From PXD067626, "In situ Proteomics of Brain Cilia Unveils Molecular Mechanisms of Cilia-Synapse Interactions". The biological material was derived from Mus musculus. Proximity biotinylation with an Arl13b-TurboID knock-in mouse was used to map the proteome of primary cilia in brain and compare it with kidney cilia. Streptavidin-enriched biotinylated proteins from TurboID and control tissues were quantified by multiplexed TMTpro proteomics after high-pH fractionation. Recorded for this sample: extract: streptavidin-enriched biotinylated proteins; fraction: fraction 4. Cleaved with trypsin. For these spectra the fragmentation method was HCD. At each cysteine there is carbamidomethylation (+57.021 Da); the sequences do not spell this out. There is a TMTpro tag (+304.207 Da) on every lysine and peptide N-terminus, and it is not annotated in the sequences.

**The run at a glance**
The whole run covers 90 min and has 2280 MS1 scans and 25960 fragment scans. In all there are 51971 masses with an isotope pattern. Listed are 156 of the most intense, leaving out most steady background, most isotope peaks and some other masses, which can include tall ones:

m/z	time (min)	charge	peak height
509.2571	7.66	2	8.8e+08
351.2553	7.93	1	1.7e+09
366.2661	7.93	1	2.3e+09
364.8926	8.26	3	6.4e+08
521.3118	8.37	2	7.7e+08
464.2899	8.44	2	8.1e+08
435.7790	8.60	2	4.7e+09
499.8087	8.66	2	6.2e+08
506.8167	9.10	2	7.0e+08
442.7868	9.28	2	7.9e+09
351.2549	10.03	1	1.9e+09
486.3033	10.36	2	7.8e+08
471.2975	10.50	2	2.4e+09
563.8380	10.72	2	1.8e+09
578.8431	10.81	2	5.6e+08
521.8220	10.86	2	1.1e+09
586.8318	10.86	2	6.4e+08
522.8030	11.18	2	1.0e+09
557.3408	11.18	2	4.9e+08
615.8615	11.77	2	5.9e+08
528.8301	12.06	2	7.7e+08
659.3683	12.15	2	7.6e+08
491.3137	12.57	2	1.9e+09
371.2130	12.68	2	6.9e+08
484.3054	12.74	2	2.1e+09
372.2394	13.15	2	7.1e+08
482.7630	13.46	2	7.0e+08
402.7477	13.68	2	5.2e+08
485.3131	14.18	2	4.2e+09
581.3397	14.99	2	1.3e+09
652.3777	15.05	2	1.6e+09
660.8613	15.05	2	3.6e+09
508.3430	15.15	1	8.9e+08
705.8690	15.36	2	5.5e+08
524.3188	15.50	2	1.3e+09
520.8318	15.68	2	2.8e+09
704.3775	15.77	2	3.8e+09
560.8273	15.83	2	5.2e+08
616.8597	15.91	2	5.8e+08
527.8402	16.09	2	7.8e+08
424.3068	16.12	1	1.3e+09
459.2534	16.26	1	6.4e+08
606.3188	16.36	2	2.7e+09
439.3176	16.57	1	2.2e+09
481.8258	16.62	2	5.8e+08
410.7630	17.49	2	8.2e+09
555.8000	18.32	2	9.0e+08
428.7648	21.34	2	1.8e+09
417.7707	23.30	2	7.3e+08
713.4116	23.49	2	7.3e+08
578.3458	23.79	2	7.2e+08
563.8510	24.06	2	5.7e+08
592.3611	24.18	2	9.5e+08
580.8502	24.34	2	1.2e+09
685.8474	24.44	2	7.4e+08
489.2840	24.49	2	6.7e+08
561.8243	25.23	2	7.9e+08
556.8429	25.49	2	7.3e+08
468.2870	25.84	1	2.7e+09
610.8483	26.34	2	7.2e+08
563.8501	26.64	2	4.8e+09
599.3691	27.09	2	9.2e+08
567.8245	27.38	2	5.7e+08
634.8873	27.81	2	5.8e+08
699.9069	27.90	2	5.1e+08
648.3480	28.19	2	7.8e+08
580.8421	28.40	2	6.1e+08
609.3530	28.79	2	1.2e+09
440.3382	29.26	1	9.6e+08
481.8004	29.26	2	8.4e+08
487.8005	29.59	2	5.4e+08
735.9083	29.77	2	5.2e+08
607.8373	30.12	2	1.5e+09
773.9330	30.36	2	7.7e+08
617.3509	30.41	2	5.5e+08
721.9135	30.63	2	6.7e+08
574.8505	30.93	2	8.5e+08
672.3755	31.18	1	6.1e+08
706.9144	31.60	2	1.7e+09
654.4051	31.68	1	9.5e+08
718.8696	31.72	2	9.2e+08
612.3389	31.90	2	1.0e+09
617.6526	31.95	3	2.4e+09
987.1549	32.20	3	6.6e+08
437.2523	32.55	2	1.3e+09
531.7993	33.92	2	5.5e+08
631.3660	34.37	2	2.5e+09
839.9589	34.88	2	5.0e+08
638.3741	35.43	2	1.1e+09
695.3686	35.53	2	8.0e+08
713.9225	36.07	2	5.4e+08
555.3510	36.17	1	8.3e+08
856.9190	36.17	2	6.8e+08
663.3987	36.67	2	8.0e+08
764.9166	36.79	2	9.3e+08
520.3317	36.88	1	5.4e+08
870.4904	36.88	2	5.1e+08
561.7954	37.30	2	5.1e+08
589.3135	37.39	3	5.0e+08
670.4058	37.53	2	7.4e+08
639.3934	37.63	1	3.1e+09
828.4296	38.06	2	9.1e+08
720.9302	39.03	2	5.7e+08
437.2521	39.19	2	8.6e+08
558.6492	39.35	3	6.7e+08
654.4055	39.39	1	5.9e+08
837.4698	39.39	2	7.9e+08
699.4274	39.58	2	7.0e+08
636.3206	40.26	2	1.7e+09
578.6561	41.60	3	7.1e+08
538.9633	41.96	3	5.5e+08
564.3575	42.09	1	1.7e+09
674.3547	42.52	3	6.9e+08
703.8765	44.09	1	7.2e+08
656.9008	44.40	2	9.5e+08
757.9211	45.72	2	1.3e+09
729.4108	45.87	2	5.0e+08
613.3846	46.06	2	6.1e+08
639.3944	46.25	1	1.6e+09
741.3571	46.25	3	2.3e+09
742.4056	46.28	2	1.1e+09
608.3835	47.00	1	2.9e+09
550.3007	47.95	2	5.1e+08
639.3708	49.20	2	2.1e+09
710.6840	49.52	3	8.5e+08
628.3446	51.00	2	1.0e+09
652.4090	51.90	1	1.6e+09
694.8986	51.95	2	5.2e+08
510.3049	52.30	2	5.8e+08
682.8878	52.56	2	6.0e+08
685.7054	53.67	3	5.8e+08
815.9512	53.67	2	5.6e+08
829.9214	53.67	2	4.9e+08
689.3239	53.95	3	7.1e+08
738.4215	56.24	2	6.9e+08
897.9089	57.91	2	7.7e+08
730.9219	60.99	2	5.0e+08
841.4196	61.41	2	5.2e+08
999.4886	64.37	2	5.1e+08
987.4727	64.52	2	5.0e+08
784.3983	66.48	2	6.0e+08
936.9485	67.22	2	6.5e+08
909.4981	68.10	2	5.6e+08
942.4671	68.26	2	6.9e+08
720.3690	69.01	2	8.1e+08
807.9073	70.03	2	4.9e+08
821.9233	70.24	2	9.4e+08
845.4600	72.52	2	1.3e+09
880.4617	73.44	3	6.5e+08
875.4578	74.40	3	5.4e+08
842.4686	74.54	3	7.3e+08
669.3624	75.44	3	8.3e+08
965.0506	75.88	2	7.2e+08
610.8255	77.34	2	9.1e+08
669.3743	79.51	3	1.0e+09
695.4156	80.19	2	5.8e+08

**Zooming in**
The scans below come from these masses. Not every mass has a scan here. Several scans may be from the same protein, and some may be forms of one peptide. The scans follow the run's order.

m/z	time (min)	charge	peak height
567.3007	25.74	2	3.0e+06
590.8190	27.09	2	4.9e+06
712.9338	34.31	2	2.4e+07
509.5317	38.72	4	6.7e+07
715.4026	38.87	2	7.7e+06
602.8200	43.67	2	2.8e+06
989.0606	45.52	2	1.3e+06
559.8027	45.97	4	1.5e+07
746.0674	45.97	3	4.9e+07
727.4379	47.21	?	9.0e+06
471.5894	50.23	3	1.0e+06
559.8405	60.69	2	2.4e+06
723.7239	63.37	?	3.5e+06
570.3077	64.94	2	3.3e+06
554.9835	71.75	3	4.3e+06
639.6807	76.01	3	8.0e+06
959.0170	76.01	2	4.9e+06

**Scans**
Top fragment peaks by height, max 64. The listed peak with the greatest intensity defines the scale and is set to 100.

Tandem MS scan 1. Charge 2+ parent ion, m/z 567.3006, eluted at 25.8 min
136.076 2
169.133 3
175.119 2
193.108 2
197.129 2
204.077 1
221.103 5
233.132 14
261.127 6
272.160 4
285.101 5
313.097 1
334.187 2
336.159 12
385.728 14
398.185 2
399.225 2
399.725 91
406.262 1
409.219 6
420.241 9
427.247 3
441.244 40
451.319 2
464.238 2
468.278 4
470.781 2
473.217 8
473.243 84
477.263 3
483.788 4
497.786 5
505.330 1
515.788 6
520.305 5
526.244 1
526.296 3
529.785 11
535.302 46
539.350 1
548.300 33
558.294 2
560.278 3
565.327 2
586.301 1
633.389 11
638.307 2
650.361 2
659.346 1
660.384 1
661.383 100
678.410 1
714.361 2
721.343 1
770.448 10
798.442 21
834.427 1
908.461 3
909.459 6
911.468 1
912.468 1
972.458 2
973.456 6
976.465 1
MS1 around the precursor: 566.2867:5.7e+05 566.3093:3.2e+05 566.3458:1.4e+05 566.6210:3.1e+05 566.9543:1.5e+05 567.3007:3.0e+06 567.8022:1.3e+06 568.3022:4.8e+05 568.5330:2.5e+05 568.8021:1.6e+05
Assigned peaks:
- 336.159: y3
- 473.217: y4
- 586.301: y5
- 714.361: y7
- 420.241: b1
- 477.263: b2
- 548.300: b3
- 661.383: b4
- 798.442: b5
- 399.725: b5++
- 473.243: b6++
- 529.785: b7++
- 272.160: y3-CH4SO
- 409.219: y4-CH4SO
- 650.361: y7-CH4SO
- 464.238: b6-H2O++
- 520.305: a3
- 633.389: a4
- 770.448: a5
- 535.302: precursor-CH4SO++
- 558.294: precursor-H2O++
- 233.132: int. M(ox)I-CO
- 261.127: int. M(ox)I
- 285.101: int. HM(ox)
- 398.185: int. LHM(ox)
Ranked matches:
1. DGALHM(ox)IG - 99%
Source protein: Importin-7 (Ipo7, Q9EPL8)

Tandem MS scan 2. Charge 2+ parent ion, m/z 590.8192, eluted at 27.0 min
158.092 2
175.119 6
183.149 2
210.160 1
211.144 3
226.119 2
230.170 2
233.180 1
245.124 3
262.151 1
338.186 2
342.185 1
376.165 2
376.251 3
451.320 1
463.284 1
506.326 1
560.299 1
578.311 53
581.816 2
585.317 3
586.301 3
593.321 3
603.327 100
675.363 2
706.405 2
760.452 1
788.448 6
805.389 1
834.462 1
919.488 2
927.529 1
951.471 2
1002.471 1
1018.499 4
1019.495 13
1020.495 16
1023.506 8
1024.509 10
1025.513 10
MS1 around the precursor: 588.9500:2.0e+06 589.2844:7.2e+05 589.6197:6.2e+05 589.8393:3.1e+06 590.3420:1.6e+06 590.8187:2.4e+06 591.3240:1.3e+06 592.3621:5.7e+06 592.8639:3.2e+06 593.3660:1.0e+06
Assigned peaks:
- 175.119: y1
- 262.151: y2
- 603.327: y5
- 805.389: y7
- 376.251: b1
- 463.284: b2
- 578.311: b3
- 675.363: b4
- 788.448: b5
- 919.488: b6
- 158.092: y1-NH3
- 245.124: y2-NH3
- 376.165: y3-NH3
- 585.317: y5-H2O
- 586.301: y5-NH3
- 560.299: b3-H2O
- 760.452: a5
- 581.816: precursor-H2O++
- 183.149: int. PL-CO
- 211.144: int. PL
- 342.185: int. PLM
Ranked matches:
1. ASDPLMSR - 99%
Source protein: Rap guanine nucleotide exchange factor 2 (Rapgef2, Q8CHG7)

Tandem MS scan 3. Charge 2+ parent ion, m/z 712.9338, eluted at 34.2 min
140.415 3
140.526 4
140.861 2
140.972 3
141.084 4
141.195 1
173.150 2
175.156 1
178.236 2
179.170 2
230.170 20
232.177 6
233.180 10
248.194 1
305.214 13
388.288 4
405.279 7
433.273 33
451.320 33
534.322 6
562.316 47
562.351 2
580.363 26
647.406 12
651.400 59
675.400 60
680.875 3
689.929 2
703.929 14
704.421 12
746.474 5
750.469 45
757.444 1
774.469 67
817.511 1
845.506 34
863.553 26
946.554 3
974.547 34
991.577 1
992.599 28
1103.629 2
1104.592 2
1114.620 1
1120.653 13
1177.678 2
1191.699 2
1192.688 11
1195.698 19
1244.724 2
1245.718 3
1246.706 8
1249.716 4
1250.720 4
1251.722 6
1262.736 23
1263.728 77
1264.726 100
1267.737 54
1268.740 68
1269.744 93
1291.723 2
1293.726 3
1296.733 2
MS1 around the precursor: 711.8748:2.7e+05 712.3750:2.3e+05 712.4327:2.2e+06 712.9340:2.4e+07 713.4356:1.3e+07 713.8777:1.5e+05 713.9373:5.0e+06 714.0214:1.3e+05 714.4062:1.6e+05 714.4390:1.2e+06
Assigned peaks:
- 451.320: y1
- 580.363: y2
- 651.400: y3
- 750.469: y4
- 863.553: y5
- 992.599: y6
- 433.273: b1
- 562.316: b2
- 675.400: b3
- 774.469: b4
- 845.506: b5
- 974.547: b6
- 562.351: y2-H2O
- 757.444: b4-NH3
- 405.279: a1
- 534.322: a2
- 647.406: a3
- 746.474: a4
- 817.511: a5
- 946.554: a6
- 703.929: precursor-H2O++
- 704.421: precursor-NH3++
- 305.214: whole tag
Ranked matches:
1. QEIVAEK - 99%
Source protein: Coronin-1C (Coro1c, Q9WUM4)

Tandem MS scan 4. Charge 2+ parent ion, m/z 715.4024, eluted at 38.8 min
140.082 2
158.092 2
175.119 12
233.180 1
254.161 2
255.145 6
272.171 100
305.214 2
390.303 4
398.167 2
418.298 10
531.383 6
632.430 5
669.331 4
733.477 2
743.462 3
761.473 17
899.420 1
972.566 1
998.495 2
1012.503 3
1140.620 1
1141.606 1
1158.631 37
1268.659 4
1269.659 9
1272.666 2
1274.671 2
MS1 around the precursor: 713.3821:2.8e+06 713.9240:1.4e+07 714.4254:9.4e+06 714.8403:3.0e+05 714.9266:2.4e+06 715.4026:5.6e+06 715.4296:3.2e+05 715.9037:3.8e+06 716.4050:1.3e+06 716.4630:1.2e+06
Assigned peaks:
- 175.119: y1
- 272.171: y2
- 669.331: y6
- 899.420: y8
- 1012.503: y9
- 418.298: b1
- 531.383: b2
- 632.430: b3
- 761.473: b4
- 972.566: b6
- 1158.631: b8
- 158.092: y1-NH3
- 254.161: y2-H2O
- 255.145: y2-NH3
- 743.462: b4-H2O
- 1140.620: b8-H2O
- 1141.606: b8-NH3
- 390.303: a1
- 733.477: a4
- 398.167: int. PNAD
- 305.214: whole tag
Ranked matches:
1. ILTEPNADPR - 99%
Source protein: Importin-7 (Ipo7, Q9EPL8)

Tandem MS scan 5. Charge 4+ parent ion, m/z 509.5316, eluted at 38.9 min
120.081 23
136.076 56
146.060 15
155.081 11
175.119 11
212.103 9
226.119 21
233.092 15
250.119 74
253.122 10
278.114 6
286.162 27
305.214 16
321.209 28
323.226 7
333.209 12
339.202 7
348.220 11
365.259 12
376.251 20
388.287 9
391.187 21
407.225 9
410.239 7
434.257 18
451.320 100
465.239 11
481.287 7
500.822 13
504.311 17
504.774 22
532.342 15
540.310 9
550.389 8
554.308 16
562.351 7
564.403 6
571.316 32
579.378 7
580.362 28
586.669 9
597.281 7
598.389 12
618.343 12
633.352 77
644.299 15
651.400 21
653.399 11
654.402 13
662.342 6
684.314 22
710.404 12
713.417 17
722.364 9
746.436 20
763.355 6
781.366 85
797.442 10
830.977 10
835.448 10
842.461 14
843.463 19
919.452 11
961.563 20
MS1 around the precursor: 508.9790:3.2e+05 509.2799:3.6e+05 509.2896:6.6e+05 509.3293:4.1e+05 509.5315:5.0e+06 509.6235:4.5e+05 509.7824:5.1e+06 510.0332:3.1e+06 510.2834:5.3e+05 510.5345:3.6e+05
Assigned peaks: -
Ranked matches: no reliable match

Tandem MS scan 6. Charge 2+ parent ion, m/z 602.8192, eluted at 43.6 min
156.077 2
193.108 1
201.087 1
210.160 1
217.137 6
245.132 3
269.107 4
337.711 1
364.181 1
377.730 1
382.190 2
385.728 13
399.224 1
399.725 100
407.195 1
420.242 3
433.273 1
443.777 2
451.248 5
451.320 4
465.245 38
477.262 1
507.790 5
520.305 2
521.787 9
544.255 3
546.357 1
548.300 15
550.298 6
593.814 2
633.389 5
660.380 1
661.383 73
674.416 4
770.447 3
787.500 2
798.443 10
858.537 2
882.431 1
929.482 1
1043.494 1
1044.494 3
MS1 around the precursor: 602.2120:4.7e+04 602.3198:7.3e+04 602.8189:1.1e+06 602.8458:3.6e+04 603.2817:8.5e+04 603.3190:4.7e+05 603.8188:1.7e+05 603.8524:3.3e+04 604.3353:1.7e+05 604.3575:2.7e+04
Relative to scan 1, the neutral mass is about 71.04 Da heavier. The peaks in common include scan 1's b1, b2, b3, b4, b5 and b5++. Moved by the same mass: scan 1's y3 to 407.195 (y4 here), y4 to 544.255 (y5 here).
Assigned peaks:
- 407.195: y4
- 544.255: y5
- 420.242: b1
- 477.262: b2
- 548.300: b3
- 661.383: b4
- 798.443: b5
- 399.725: b5++
- 929.482: b6
- 465.245: b6++
- 521.787: b7++
- 550.298: b8++
- 520.305: a3
- 633.389: a4
- 770.447: a5
- 593.814: precursor-H2O++
- 217.137: int. MI-CO
- 245.132: int. MI
- 269.107: int. HM
- 382.190: int. LHM
Ranked matches:
1. DGALHMIGS - 99%
Source protein: Importin-7 (Ipo7, Q9EPL8)

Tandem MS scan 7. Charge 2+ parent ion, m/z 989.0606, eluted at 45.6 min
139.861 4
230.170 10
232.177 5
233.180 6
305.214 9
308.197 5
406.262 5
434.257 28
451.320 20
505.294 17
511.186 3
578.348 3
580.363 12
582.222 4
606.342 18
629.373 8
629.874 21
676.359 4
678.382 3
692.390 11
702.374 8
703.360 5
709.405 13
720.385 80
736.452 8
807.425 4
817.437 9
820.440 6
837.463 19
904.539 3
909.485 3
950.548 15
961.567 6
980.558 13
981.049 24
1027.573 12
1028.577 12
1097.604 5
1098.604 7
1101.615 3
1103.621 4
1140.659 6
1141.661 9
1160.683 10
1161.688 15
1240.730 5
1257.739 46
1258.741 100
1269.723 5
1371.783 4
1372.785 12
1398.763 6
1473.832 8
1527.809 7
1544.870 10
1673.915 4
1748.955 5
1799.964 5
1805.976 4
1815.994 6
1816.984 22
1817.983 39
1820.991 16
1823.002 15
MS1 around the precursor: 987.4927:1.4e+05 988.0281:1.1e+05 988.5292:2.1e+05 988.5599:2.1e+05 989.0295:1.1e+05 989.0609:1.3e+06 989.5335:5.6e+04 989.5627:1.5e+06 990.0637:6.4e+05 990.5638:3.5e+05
Assigned peaks:
- 451.320: y1
- 580.363: y2
- 709.405: y3
- 837.463: y4
- 950.548: y5
- 1160.683: y7
- 1257.739: y8
- 629.373: y8++
- 1371.783: y9
- 434.257: b1
- 505.294: b2
- 606.342: b3
- 720.385: b4
- 817.437: b5
- 1027.573: b7
- 1140.659: b8
- 820.440: y4-NH3
- 702.374: b4-H2O
- 703.360: b4-NH3
- 406.262: a1
- 578.348: a3
- 692.390: a4
- 308.197: int. PPI
- 678.382: int. PPIIQE
- 305.214: whole tag
- 1028.577: b7 iso1
- 1161.688: y7 iso1
Ranked matches:
1. EATNPPIIQEEK - 99%
Source protein: Protein disulfide-isomerase A3 (Pdia3, P27773)

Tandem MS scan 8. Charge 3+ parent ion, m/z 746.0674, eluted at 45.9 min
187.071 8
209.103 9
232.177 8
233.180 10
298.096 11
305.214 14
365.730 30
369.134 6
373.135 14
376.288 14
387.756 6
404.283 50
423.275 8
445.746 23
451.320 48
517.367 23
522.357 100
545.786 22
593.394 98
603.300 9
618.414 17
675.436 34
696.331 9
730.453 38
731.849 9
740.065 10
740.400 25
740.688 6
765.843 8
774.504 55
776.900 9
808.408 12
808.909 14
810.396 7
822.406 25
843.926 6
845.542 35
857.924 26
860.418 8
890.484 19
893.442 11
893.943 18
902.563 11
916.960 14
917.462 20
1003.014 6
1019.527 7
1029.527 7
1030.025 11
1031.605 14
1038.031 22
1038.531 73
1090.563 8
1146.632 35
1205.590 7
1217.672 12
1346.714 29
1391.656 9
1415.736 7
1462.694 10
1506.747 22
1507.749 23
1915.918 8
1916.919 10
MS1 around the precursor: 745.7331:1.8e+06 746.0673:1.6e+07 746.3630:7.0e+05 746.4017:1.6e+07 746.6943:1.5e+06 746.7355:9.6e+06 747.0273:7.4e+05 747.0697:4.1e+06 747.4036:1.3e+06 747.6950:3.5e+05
Assigned peaks:
- 451.320: y1
- 522.357: y2
- 593.394: y3
- 730.453: y4
- 365.730: y4++
- 890.484: y5
- 445.746: y5++
- 1019.527: y6
- 1090.563: y7
- 545.786: y7++
- 1205.590: y8
- 603.300: y8++
- 1391.656: y10
- 696.331: y10++
- 1462.694: y11
- 731.849: y11++
- 860.418: y14++
- 916.960: y15++
- 404.283: b1
- 517.367: b2
- 618.414: b3
- 675.436: b4
- 774.504: b5
- 845.542: b6
- 902.563: b7
- 1031.605: b8
- 1146.632: b9
- 1217.672: b10
- 1346.714: b11
- 1506.747: b12
- 822.406: b13++
- 857.924: b14++
- 893.442: b15++
- 376.288: a1
- 740.065: precursor-H2O+++
- 740.400: precursor-NH3+++
- 187.071: int. GE
- 209.103: int. HA
- 298.096: int. CH
- 369.134: int. CHA
- 373.135: int. AGED
- 305.214: whole tag
- 893.943: b15++ iso1
- 917.462: y15++ iso1
- 1507.749: b12 iso1
Ranked matches:
1. VLTGVAGEDAECHAAK - 99%
Source protein: Importin-7 (Ipo7, Q9EPL8)

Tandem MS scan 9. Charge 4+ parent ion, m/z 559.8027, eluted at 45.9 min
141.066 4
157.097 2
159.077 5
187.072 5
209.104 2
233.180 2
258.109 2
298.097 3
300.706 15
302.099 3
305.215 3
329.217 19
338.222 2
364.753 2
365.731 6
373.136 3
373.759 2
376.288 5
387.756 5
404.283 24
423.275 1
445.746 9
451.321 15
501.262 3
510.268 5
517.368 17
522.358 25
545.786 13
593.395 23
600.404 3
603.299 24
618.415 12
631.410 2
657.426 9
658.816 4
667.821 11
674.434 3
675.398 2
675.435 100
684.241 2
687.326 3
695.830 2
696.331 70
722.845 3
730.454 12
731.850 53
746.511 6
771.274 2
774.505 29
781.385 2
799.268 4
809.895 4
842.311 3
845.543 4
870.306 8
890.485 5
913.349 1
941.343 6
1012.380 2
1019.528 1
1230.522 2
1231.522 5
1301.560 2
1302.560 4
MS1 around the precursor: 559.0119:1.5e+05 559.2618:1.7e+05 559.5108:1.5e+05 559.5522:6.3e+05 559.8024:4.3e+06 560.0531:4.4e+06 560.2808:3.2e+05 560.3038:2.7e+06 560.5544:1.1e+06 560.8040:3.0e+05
Same neutral mass as scan 8, in a different charge state and at about the same time. The peaks in common include scan 8's y4++, y5, y5++, y6, y7++, y8++, y10++ and y11++.
Assigned peaks:
- 451.321: y1
- 522.358: y2
- 593.395: y3
- 730.454: y4
- 365.731: y4++
- 890.485: y5
- 445.746: y5++
- 1019.528: y6
- 510.268: y6++
- 545.786: y7++
- 603.299: y8++
- 667.821: y9++
- 696.331: y10++
- 731.850: y11++
- 781.385: y12++
- 809.895: y13++
- 404.283: b1
- 517.368: b2
- 618.415: b3
- 675.435: b4
- 774.505: b5
- 845.543: b6
- 501.262: y6-H2O++
- 658.816: y9-H2O++
- 687.326: y10-H2O++
- 722.845: y11-H2O++
- 600.404: b3-H2O
- 657.426: b4-H2O
- 376.288: a1
- 746.511: a5
- 141.066: int. TG-H2O
- 157.097: int. GV
- 159.077: int. TG
- 187.072: int. GE
- 209.104: int. HA
- 258.109: int. AGE
- 298.097: int. CH
- 302.099: int. GED
- 373.136: int. AGED
- 305.215: whole tag
Ranked matches:
1. VLTGVAGEDAECHAAK - 99%
Source protein: Importin-7 (Ipo7, Q9EPL8)

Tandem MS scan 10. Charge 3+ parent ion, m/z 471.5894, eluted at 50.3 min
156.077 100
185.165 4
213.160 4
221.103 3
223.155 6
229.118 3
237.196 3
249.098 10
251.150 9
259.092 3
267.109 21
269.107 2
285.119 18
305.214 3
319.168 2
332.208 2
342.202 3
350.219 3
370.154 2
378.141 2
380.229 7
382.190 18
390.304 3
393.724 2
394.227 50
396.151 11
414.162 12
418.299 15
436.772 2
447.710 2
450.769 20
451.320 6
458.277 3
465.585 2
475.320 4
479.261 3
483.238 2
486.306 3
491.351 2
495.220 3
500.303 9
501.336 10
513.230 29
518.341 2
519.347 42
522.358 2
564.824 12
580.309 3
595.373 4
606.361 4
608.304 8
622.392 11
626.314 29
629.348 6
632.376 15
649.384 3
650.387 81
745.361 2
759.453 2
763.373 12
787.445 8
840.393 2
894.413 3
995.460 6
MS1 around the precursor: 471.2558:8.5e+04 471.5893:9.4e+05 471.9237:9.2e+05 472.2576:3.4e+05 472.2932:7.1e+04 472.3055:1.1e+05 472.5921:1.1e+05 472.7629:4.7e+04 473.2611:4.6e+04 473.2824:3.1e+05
Assigned peaks:
- 156.077: y1
- 285.119: y2
- 414.162: y3
- 513.230: y4
- 626.314: y5
- 763.373: y6
- 382.190: y6++
- 894.413: y7
- 447.710: y7++
- 995.460: y8
- 418.299: b1
- 519.347: b2
- 650.387: b3
- 787.445: b4
- 394.227: b4++
- 450.769: b5++
- 500.303: b6++
- 564.824: b7++
- 629.348: b8++
- 267.109: y2-H2O
- 396.151: y3-H2O
- 495.220: y4-H2O
- 608.304: y5-H2O
- 745.361: y6-H2O
- 501.336: b2-H2O
- 632.376: b3-H2O
- 390.304: a1
- 491.351: a2
- 622.392: a3
- 759.453: a4
- 465.585: precursor-H2O+++
- 185.165: int. LV-CO
- 213.160: int. LV
- 223.155: int. HL-CO
- 229.118: int. VE
- 251.150: int. HL
- 259.092: int. EE
- 269.107: int. MH
- 342.202: int. LVE
- 350.219: int. HLV
- 370.154: int. TMH
- 479.261: int. HLVE
- 483.238: int. TMHL
- 305.214: whole tag
Ranked matches:
1. LTMHLVEEH - 99%
Source protein: Rap guanine nucleotide exchange factor 2 (Rapgef2, Q8CHG7)

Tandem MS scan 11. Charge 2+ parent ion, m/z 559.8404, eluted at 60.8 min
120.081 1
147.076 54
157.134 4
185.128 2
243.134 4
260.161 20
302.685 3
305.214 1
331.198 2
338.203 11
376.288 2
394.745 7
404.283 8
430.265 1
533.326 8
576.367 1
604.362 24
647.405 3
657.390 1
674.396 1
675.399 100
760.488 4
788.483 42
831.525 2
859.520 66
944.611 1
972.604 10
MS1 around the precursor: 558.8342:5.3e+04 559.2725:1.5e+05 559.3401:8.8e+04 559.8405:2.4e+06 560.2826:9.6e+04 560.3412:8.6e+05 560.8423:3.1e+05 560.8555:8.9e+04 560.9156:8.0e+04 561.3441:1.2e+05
Assigned peaks:
- 147.076: y1
- 260.161: y2
- 331.198: y3
- 404.283: b1
- 533.326: b2
- 604.362: b3
- 675.399: b4
- 788.483: b5
- 859.520: b6
- 972.604: b7
- 243.134: y2-NH3
- 657.390: b4-H2O
- 376.288: a1
- 576.367: a3
- 647.405: a4
- 760.488: a5
- 831.525: a6
- 944.611: a7
- 157.134: int. AI-CO
- 185.128: int. AI
- 305.214: whole tag
Ranked matches:
1. VEAAIALQ - 99%
Source protein: Importin-7 (Ipo7, Q9EPL8) (or a close relative)

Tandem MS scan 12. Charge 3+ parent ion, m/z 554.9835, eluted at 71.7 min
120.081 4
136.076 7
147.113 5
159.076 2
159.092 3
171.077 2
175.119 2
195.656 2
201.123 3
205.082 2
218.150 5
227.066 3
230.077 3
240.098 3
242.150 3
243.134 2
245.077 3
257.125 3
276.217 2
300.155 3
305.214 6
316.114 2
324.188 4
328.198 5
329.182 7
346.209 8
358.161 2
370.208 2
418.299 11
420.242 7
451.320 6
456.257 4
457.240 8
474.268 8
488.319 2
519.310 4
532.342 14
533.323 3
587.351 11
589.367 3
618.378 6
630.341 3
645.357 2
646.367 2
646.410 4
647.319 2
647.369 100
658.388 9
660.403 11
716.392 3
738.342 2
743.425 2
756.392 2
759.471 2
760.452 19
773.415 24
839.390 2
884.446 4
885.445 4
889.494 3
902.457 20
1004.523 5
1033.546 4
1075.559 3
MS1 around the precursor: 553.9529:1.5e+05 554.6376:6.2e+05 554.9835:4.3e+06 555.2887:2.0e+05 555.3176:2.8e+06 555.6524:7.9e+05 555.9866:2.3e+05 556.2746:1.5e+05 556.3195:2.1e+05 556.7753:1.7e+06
Assigned peaks:
- 175.119: y1
- 474.268: y4
- 587.351: y5
- 532.342: b2
- 647.369: b3
- 760.452: b4
- 456.257: y4-H2O
- 457.240: y4-NH3
- 630.341: b3-NH3
- 743.425: b4-NH3
- 201.123: int. SI
- 300.155: int. AEV
- 305.214: whole tag
Ranked matches:
1. NLDLDSIIAEVR via the M+1 peak - 95%
Source protein: Keratin, type II cytoskeletal 73 (Krt73, Q6NXH9) (or a close relative), a common contaminant

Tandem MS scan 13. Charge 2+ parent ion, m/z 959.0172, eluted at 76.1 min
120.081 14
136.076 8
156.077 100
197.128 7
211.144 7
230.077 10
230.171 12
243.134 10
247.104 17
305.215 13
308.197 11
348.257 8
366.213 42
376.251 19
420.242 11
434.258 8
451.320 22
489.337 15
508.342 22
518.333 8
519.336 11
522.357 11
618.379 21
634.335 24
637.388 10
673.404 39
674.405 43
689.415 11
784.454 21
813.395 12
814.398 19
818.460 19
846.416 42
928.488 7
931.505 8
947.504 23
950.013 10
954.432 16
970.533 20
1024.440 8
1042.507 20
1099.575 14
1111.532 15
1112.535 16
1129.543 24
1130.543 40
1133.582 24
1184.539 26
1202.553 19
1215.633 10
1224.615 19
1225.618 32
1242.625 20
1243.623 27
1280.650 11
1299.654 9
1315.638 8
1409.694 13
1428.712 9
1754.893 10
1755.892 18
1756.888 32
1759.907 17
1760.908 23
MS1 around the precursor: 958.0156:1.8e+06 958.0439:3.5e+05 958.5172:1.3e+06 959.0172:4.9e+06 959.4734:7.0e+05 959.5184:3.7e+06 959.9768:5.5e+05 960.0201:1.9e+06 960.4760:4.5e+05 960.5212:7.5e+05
Assigned peaks:
- 451.320: y1
- 508.342: y2
- 637.388: y3
- 784.454: y4
- 970.533: y5
- 1099.575: y6
- 1299.654: y8
- 1428.712: y9
- 376.251: b1
- 489.337: b2
- 618.379: b3
- 689.415: b4
- 818.460: b5
- 947.504: b6
- 1133.582: b7
- 1280.650: b8
- 1409.694: b9
- 348.257: a1
- 950.013: precursor-H2O++
- 120.081: immonium F
- 305.215: whole tag
Ranked matches:
1. ALEAEEWFEGK - 99%
Source protein: Coronin-1C (Coro1c, Q9WUM4)

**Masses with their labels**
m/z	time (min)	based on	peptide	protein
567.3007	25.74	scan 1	DGALHM(ox)IG	Ipo7
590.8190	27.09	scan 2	ASDPLMSR	Rapgef2
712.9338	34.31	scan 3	QEIVAEK	Coro1c
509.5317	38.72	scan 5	unlabelled	-
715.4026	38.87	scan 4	ILTEPNADPR	Ipo7
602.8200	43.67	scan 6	DGALHMIGS	Ipo7
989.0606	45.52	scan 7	EATNPPIIQEEK	Pdia3
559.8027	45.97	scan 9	VLTGVAGEDAECHAAK	Ipo7
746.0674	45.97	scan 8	VLTGVAGEDAECHAAK	Ipo7
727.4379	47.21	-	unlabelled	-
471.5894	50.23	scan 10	LTMHLVEEH	Rapgef2
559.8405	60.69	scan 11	VEAAIALQ	Ipo7 (or a close relative)
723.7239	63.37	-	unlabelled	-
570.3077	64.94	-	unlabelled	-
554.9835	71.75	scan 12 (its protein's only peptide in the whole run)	NLDLDSIIAEVR via the M+1 peak	Krt73 (or a close relative), a contaminant (rests on one peptide)
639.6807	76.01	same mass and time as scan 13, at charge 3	ALEAEEWFEGK	Coro1c
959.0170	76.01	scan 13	ALEAEEWFEGK	Coro1c

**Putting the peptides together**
- Scans 1, 4, 6, 8, 9 and 11: 5 peptides of Importin-7 (Ipo7, Q9EPL8). These scans cover residues 418-427, 430-438, 515-522 and 725-740 of its 1038 residues. 1 of the peptides could also come from a close relative.
- Scans 2 and 10: 2 peptides of Rap guanine nucleotide exchange factor 2 (Rapgef2, Q8CHG7). These scans cover residues 97-104 and 279-287 of its 1496 residues.
- Scans 3 and 13: 2 peptides of Coronin-1C (Coro1c, Q9WUM4). These scans cover residues 206-212 and 371-381 of its 474 residues.